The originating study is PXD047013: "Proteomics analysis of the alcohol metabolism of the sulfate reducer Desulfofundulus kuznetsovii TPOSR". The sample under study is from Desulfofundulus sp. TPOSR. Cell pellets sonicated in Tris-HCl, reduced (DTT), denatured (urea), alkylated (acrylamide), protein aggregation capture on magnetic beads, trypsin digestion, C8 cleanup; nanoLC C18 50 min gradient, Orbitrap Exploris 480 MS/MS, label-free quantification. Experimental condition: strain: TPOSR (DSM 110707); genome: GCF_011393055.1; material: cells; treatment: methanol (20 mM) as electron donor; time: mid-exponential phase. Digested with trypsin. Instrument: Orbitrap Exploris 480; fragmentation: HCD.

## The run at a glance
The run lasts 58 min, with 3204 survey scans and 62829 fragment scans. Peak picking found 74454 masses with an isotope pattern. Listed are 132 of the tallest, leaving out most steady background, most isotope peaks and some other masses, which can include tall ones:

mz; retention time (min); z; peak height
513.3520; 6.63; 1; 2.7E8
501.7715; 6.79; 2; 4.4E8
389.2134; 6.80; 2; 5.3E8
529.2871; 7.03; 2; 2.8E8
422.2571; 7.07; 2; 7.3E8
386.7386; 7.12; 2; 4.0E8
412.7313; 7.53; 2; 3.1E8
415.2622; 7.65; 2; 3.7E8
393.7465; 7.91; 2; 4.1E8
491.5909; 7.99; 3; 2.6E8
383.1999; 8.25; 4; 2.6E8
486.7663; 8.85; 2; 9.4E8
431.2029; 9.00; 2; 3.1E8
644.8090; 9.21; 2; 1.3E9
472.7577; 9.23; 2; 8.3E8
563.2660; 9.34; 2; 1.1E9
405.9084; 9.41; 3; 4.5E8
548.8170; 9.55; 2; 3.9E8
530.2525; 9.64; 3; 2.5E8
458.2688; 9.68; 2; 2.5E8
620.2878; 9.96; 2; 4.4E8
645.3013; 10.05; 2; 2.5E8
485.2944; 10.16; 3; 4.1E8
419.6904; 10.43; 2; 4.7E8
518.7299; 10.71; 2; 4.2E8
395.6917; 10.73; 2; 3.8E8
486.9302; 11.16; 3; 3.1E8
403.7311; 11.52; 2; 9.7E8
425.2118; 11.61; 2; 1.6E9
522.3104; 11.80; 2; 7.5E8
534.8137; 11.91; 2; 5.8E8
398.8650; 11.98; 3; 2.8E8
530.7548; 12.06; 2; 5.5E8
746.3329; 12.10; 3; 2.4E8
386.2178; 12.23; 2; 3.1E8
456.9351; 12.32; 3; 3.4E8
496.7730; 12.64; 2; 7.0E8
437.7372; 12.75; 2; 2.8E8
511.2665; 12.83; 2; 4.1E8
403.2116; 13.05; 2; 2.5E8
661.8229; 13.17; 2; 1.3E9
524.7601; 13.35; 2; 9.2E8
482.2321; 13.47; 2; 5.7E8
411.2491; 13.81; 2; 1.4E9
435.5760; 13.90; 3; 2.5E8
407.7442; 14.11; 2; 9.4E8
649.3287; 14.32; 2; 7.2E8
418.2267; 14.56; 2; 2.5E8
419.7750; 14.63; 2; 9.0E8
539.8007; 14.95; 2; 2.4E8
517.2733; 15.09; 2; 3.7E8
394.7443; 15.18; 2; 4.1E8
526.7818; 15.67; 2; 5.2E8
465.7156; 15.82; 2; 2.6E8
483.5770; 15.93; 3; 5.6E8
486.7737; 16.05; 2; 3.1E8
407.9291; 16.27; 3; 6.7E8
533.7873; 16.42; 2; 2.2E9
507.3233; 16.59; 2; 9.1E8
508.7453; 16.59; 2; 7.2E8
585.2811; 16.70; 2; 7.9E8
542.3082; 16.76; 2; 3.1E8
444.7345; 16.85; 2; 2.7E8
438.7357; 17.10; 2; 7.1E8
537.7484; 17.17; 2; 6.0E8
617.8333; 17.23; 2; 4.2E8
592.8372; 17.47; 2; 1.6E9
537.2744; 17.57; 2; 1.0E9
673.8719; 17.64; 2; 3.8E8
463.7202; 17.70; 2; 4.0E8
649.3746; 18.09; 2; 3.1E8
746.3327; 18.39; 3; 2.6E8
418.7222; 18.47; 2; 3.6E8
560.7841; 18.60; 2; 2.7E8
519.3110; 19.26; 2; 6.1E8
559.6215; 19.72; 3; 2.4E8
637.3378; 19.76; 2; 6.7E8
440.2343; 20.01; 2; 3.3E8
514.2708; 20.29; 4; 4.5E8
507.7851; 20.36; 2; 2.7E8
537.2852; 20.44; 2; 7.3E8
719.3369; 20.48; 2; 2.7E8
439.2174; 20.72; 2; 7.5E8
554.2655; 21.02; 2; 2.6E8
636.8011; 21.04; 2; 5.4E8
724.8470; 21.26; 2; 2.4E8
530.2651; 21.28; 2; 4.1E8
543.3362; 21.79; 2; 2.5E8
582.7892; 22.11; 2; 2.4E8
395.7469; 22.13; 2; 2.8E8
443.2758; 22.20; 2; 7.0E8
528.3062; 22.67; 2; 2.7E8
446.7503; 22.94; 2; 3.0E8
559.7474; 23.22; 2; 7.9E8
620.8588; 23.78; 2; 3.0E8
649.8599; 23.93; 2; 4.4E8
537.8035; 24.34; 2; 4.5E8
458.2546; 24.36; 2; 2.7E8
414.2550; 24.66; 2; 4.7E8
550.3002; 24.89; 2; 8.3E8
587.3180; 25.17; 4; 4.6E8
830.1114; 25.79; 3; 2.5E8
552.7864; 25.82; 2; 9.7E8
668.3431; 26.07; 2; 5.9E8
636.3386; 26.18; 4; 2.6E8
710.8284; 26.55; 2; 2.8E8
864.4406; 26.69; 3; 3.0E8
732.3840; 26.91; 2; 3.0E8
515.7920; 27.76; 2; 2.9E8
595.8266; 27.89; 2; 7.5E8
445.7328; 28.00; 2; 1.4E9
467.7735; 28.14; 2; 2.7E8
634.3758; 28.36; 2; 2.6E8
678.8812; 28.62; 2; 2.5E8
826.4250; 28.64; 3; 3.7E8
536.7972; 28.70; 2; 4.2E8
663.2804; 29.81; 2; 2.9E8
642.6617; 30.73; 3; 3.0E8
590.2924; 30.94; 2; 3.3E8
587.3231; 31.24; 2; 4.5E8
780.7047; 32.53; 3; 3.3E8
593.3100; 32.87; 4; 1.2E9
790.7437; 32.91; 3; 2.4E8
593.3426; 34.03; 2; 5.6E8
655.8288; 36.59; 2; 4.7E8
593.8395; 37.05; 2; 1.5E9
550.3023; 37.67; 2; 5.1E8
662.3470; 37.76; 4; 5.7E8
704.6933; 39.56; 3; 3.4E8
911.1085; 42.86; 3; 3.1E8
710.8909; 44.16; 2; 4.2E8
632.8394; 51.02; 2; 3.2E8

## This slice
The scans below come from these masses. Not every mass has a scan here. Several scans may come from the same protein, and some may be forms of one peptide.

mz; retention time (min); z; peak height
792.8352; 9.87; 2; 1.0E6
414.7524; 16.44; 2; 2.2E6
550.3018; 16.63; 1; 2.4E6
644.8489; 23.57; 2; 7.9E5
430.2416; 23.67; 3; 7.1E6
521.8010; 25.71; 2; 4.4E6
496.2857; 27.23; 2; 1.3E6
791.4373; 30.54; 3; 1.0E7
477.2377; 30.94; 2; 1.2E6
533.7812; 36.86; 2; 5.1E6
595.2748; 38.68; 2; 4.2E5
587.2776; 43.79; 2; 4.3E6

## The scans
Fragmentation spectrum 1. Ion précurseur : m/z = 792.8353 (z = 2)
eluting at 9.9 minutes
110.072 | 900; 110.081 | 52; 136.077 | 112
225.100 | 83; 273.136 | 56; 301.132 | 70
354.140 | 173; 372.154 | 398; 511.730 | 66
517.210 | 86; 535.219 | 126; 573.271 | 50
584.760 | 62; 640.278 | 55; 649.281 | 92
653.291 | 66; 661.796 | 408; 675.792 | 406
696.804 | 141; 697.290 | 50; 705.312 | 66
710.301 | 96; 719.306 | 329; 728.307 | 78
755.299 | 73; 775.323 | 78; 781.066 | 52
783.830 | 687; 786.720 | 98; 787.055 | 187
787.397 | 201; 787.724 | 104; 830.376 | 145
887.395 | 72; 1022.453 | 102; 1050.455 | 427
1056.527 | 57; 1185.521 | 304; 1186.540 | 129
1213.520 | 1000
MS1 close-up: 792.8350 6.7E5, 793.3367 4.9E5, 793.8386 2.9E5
Labelled peaks: y_3 +HSE = 372.15 | y_4 +Y = 535.22 | y_6 +GY = 755.30 | y_9++ +RQE = 584.76 | y_10++ +E = 649.28 | b_5 = 573.27 | b_7 +QE = 830.38 | b_8 +G = 887.40 | b_9 +Y = 1050.46 | b_10 +Y = 1213.52 | b_11++ +H = 675.79 | b_12++ +S = 719.31 | y_3-H2O = 354.14 | y_4-H2O = 517.21 | y_10-H2O++ = 640.28 | b_12-H2O++ = 710.30 | a_10 = 1185.52 | p-H2O++ = 783.83 | internal HS = 225.10 | internal YH-CO = 273.14 | internal YH = 301.13 | immonium H = 110.07 | immonium Y = 136.08
ID: GTEERQEGYYHSE
Probability: 99%
From: Heat shock protein Hsp20 (SAMN02745219_03174, A0A1M6LKM2, Desulfofundulus thermosubterraneus)

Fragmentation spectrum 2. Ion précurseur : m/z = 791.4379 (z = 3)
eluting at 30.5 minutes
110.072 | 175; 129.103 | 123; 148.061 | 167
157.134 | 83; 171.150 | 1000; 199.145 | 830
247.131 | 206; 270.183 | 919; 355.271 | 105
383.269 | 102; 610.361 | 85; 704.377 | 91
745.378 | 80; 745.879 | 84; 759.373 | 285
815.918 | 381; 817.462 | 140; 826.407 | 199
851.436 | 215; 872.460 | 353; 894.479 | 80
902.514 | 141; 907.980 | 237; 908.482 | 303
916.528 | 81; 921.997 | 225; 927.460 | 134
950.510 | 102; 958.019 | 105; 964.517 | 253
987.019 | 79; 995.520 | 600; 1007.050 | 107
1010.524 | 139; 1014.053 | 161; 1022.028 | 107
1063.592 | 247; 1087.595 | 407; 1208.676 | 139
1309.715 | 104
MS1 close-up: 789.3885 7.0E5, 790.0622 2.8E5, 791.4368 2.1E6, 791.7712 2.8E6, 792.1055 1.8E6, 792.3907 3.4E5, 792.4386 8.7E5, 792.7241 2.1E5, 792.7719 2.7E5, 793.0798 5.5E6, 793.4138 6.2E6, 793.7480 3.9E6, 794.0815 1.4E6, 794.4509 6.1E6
Labelled peaks: y_1 +E = 148.06 | y_2 +V = 247.13 | y_5 +HLI = 610.36 | y_9 = 1063.59 | y_17++ = 995.52 | y_19++ +AL = 1087.60 | b_2 +VV = 199.15 | b_3 +A = 270.18 | b_4 +L = 383.27 | b_11 = 1208.68 | b_12 +T = 1309.72 | b_15++ +PVQ = 817.46 | b_17++ +EH = 950.51 | b_18++ +L = 1007.05 | y_17-NH3++ = 987.02 | a_2 = 171.15 | a_4 = 355.27 | internal PVQEHL = 704.38 | immonium H = 110.07
ID: VVALPTRDQIDTPVQEHLIVE
Probability: 99%
From: Small ribosomal subunit protein uS4 (rpsD, A0A1M6GAD1, Desulfofundulus thermosubterraneus)

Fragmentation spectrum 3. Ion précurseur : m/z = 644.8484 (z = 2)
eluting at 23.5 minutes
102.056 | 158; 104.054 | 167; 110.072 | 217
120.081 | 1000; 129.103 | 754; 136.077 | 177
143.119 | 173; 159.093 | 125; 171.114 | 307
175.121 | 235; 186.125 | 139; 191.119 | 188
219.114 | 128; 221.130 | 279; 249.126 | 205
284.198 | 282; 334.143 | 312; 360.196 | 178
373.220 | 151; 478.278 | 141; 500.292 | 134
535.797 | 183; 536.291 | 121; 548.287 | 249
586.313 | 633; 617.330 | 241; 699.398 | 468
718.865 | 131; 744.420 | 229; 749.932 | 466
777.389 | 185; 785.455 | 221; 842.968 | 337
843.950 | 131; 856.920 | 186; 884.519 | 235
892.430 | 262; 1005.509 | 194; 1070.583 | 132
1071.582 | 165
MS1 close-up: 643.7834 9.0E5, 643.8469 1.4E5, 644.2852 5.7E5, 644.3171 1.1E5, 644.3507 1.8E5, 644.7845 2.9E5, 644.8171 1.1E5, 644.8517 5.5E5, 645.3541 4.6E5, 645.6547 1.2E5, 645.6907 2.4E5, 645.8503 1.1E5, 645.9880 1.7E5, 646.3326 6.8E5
Labelled peaks: y_1 +R = 175.12 | y_5 = 586.31 | y_6 +I = 699.40 | y_8 +GK = 884.52 | y_9++ +A = 478.28 | y_10 +D = 1070.58 | y_10++ = 535.80 | b_2 +FA = 219.11 | b_3 +D = 334.14 | a_2 = 191.12 | immonium F = 120.08 | immonium W = 159.09 | y_10 iso1 = 1071.58
ID: FADAGKIGPWAR
Probability: 99%
From: S-layer homology domain-containing protein (SAMN02745219_03213, A0A1M6LQ64, Desulfofundulus thermosubterraneus)

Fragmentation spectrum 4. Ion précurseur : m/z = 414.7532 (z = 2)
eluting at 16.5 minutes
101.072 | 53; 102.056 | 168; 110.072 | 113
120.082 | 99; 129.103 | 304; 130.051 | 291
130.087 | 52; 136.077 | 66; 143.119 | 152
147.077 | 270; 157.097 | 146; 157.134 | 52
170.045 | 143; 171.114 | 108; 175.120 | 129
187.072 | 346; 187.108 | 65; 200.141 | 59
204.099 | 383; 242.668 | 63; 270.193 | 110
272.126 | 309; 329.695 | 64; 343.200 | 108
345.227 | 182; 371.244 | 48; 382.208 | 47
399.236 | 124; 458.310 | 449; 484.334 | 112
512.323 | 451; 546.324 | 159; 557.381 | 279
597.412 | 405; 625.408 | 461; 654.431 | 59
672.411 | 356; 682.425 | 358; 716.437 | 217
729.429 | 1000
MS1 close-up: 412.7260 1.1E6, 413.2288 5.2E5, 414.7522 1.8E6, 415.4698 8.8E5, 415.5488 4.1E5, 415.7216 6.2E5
Labelled peaks: y_1 +R = 175.12 | y_3 +AV = 345.23 | y_4 +I = 458.31 | y_5 +V = 557.38 | y_6 +D = 672.41 | y_7 +G = 729.43 | b_2 +VG = 157.10 | b_3 +D = 272.13 | a_2 = 129.10
ID: VGDVIAVR
Probability: 99%
From: Small ribosomal subunit protein uS4 (rpsD, A0A1M6GAD1, Desulfofundulus thermosubterraneus)

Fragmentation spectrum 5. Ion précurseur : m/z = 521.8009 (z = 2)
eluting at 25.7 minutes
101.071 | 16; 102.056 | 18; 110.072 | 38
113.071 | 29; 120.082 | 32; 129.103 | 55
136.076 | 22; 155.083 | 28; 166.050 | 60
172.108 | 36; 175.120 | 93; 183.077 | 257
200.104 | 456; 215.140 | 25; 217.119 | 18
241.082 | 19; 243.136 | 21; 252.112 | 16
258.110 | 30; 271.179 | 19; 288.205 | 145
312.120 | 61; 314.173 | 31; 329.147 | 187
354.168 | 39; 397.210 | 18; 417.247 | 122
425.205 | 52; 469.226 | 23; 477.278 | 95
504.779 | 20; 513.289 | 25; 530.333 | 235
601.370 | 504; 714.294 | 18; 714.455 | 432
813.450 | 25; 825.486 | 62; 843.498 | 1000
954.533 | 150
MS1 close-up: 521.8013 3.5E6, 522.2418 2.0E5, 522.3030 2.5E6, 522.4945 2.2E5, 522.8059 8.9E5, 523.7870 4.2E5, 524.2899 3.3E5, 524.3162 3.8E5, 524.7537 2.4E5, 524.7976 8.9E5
Labelled peaks: y_1 +R = 175.12 | y_2 +L = 288.21 | y_3 +E = 417.25 | y_4 +L = 530.33 | y_5 +A = 601.37 | y_6 +L = 714.46 | y_7 +E = 843.50 | b_2 +AQ = 200.10 | b_3 +E = 329.15 | y_2-NH3 = 271.18 | y_7-H2O = 825.49 | y_8-NH3 = 954.53 | y_8-H2O++ = 477.28 | b_2-NH3 = 183.08 | b_3-NH3 = 312.12 | b_4-NH3 = 425.21 | a_2 = 172.11 | p-NH3++ = 513.29 | internal EL-CO = 215.14 | internal EL = 243.14 | internal QE = 258.11 | internal ELA = 314.17 | immonium Q = 101.07 | immonium E = 102.06
ID: AQELALELR
Probability: 99%
From: DUF881 domain-containing protein (GFC01_15095, A0A6N7IU01, Desulfofundulus thermobenzoicus)

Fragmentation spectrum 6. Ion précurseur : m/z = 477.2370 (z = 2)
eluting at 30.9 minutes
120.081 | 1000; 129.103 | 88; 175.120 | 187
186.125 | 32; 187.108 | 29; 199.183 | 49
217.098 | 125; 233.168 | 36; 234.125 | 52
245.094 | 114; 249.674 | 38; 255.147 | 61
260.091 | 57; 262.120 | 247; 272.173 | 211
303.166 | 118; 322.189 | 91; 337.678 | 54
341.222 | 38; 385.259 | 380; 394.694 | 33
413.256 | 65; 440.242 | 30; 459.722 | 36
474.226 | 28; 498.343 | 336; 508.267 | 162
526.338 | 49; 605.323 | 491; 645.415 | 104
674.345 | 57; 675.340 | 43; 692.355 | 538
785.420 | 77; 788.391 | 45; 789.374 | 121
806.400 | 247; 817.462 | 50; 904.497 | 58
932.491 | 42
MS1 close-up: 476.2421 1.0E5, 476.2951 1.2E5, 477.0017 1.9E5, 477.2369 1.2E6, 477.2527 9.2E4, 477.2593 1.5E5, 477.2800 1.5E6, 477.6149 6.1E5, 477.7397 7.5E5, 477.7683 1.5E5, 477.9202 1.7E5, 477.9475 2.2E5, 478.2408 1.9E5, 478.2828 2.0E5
Labelled peaks: y_1 +R = 175.12 | y_2 +F = 322.19 | y_3 +W = 508.27 | y_4 +P = 605.32 | y_4++ = 303.17 | y_5 +S = 692.36 | y_6 +N = 806.40 | b_2 +FN = 262.12 | y_5-H2O = 674.35 | y_5-H2O++ = 337.68 | y_6-H2O = 788.39 | y_6-NH3 = 789.37 | y_6-H2O++ = 394.69 | b_2-NH3 = 245.09 | a_2 = 234.13 | immonium F = 120.08
ID: FNSPWFR
Probability: 99%
From: Heat shock protein Hsp20 (SAMN02745219_03174, A0A1M6LKM2, Desulfofundulus thermosubterraneus)

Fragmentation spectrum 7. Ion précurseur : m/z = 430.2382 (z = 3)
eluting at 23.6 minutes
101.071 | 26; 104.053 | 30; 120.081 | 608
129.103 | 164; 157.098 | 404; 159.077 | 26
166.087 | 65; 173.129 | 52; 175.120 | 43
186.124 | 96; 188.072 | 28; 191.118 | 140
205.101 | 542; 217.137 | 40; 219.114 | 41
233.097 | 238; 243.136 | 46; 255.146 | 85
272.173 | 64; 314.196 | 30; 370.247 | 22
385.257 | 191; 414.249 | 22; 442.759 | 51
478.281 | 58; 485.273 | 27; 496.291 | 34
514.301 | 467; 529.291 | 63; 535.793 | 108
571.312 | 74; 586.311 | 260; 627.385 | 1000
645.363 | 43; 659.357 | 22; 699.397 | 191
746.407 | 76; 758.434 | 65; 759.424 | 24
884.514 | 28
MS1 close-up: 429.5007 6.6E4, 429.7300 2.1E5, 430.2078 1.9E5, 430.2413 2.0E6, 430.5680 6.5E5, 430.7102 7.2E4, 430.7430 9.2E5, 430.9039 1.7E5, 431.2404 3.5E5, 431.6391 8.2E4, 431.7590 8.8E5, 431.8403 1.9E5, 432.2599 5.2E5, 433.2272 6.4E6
The same neutral mass as scan 3, at another charge and at about the same time. The peaks in common include that scan's b_2, y_1, y_5, y_6, y_8, y_9++ and y_10++.
Labelled peaks: y_1 +R = 175.12 | y_4 +PWA = 529.29 | y_5 +G = 586.31 | y_6 +I = 699.40 | y_7++ +K = 414.25 | y_8 +G = 884.51 | y_8++ = 442.76 | y_9++ +A = 478.28 | y_10++ +D = 535.79 | y_11++ +A = 571.31 | b_2 +FA = 219.11 | a_2 = 191.12 | internal AGKI = 370.25 | immonium F = 120.08
ID: FADAGKIGPWAR
Probability: 90%
From: S-layer homology domain-containing protein (SAMN02745219_03213, A0A1M6LQ64, Desulfofundulus thermosubterraneus)

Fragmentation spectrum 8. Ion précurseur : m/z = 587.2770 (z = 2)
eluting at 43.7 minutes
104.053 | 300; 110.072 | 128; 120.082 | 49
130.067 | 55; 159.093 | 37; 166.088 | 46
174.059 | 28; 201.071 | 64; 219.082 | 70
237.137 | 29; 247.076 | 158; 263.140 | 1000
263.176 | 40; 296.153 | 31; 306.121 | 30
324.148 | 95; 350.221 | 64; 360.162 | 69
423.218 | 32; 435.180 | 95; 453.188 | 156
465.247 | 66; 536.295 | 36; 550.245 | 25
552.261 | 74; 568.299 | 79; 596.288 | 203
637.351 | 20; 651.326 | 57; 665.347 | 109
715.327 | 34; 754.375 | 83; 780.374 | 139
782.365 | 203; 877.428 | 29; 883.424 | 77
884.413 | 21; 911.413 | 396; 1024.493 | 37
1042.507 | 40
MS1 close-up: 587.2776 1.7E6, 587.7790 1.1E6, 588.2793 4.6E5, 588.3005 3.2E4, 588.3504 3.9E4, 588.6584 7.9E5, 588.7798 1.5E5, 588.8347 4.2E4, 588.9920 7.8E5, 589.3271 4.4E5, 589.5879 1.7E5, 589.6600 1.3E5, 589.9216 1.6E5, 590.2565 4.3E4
Labelled peaks: y_1 +F = 166.09 | y_2 +P = 263.14 | y_5 +HWE = 715.33 | y_8 +DLV = 1042.51 | b_2 +MD = 247.08 | b_3 +L = 360.16 | b_5 +VH = 596.29 | b_6 +W = 782.37 | b_7 +E = 911.41 | y_8-H2O = 1024.49 | a_2 = 219.08 | a_6 = 754.38 | a_7 = 883.42 | internal VH = 237.14 | internal HW-CO = 296.15 | internal HW = 324.15 | internal LVH = 350.22 | internal VHW = 423.22 | internal HWE-H2O = 435.18 | internal HWE = 453.19 | internal DLVH = 465.25 | internal HWEP = 550.25 | internal VHWE = 552.26 | immonium M = 104.05 | immonium H = 110.07 | immonium F = 120.08 | immonium W = 159.09
ID: MDLVHWEPF
Probability: 99%
From: Heat shock protein Hsp20 (SAMN02745219_03174, A0A1M6LKM2, Desulfofundulus thermosubterraneus)

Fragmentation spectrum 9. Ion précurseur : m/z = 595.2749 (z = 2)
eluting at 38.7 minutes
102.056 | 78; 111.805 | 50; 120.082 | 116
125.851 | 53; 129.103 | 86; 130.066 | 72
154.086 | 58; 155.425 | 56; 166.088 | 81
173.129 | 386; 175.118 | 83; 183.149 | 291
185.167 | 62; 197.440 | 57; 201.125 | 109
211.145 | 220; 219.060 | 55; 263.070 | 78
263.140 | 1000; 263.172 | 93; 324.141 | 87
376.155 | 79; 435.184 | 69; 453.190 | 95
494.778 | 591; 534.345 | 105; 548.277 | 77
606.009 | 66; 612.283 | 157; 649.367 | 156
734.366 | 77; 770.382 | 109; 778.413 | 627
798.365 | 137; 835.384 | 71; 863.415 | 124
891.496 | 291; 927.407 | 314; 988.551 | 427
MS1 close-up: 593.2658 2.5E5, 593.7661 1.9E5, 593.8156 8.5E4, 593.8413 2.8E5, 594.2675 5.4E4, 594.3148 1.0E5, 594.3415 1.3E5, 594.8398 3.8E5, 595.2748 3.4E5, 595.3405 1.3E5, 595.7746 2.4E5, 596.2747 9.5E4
Against scan 8, this peptide measures about 16.00 Da heavier. Shared peaks include that scan's y_1 and y_2. Moved by the same mass: that scan's b_2 to 263.07, b_3 to 376.16, b_5 to 612.28, b_6 to 798.37, b_7 to 927.41.
Labelled peaks: y_1 +F = 166.09 | y_2 +P = 263.14 | b_2 +M(+15.99)D = 263.07 | b_3 +L = 376.16 | b_5 +VH = 612.28 | b_6 +W = 798.37 | b_7 +E = 927.41 | b_6-CH4SO = 734.37 | internal HWE = 453.19 | immonium E = 102.06 | immonium F = 120.08
ID: M(+15.99)DLVHWEPF
Probability: 99%
From: Heat shock protein Hsp20 (SAMN02745219_03174, A0A1M6LKM2, Desulfofundulus thermosubterraneus)

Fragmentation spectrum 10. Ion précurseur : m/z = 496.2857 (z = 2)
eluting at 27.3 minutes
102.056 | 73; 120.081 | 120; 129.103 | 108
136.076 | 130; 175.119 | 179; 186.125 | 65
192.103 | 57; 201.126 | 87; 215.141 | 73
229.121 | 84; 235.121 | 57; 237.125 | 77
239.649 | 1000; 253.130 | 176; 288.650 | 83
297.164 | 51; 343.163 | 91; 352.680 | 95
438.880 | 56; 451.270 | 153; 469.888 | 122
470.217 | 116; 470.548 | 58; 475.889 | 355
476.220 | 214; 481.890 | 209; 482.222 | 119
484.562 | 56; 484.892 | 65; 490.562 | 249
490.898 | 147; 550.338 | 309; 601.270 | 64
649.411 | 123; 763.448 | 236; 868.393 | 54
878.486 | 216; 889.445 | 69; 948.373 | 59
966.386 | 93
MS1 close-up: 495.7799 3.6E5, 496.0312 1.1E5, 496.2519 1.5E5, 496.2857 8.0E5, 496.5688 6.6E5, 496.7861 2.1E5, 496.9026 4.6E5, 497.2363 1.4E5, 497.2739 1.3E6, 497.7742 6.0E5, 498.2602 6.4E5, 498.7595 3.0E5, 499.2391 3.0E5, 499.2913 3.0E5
Labelled peaks: y_3 +YRL = 451.27 | y_4 +V = 550.34 | y_5 +V = 649.41 | y_6 +N = 763.45 | y_7 +D = 878.49 | b_2 +LD = 229.12 | b_3 +N = 343.16 | a_2 = 201.13 | immonium Y = 136.08
ID: LDNVVYRL
Probability: 99%
From: Small ribosomal subunit protein uS4 (rpsD, A0A1M6GAD1, Desulfofundulus thermosubterraneus)

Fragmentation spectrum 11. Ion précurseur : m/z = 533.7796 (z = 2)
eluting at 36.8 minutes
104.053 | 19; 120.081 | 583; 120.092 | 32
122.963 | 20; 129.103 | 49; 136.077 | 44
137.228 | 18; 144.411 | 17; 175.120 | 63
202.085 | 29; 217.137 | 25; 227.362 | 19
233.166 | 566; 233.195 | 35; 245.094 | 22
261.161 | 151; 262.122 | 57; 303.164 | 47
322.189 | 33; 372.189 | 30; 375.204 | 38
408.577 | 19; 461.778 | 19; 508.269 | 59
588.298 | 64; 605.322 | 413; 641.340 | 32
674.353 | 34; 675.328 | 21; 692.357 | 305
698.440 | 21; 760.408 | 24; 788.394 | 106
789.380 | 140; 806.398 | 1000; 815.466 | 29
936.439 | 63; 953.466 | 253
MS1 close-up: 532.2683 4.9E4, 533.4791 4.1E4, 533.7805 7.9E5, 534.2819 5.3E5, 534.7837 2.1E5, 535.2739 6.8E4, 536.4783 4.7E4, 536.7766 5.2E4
Against scan 6, this peptide measures about 113.09 Da heavier. The peaks in common include scan 6's y_1, y_2, y_3, y_4, y_4++, y_5 and y_6. Shifted by that mass: that scan's b_2 to 375.20 (b_3 here).
Labelled peaks: y_1 +R = 175.12 | y_2 +F = 322.19 | y_3 +W = 508.27 | y_4 +P = 605.32 | y_4++ = 303.16 | y_5 +S = 692.36 | y_6 +N = 806.40 | y_7 +F = 953.47 | b_2 +LF = 261.16 | b_3 +N = 375.20 | y_4-NH3 = 588.30 | y_5-NH3 = 675.33 | y_6-H2O = 788.39 | y_7-NH3 = 936.44 | a_2 = 233.17 | internal NS = 202.09 | internal FN = 262.12 | immonium F = 120.08
ID: LFNSPWFR
Probability: 99%
From: Heat shock protein Hsp20 (SAMN02745219_03174, A0A1M6LKM2, Desulfofundulus thermosubterraneus)

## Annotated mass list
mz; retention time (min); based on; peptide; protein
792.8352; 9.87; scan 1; GTEERQEGYYHSE; Heat shock protein Hsp20 (A0A1M6LKM2)
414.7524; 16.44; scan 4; VGDVIAVR; rpsD
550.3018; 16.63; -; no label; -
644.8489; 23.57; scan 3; FADAGKIGPWAR; S-layer homology domain-containing protein (A0A1M6LQ64)
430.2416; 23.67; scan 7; FADAGKIGPWAR; S-layer homology domain-containing protein (A0A1M6LQ64)
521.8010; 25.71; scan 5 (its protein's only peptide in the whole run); AQELALELR; DUF881 domain-containing protein (A0A6N7IU01) (rests on one peptide)
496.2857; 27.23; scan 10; LDNVVYRL; rpsD
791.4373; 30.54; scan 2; VVALPTRDQIDTPVQEHLIVE; rpsD
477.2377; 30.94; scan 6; FNSPWFR; Heat shock protein Hsp20 (A0A1M6LKM2)
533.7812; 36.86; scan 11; LFNSPWFR; Heat shock protein Hsp20 (A0A1M6LKM2)
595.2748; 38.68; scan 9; M(+15.99)DLVHWEPF; Heat shock protein Hsp20 (A0A1M6LKM2)
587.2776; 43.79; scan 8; MDLVHWEPF; Heat shock protein Hsp20 (A0A1M6LKM2)

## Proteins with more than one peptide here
- Scans 1, 6, 8, 9 and 11: 4 peptides of Heat shock protein Hsp20 (SAMN02745219_03174, A0A1M6LKM2, Desulfofundulus thermosubterraneus). These scans cover residues 1-9, 19-26 and 83-95 of its 145 residues.
- Scans 2, 4 and 10: 3 peptides of Small ribosomal subunit protein uS4 (rpsD, A0A1M6GAD1, Desulfofundulus thermosubterraneus). These scans cover residues 100-107, 141-148 and 184-204 of its 208 residues.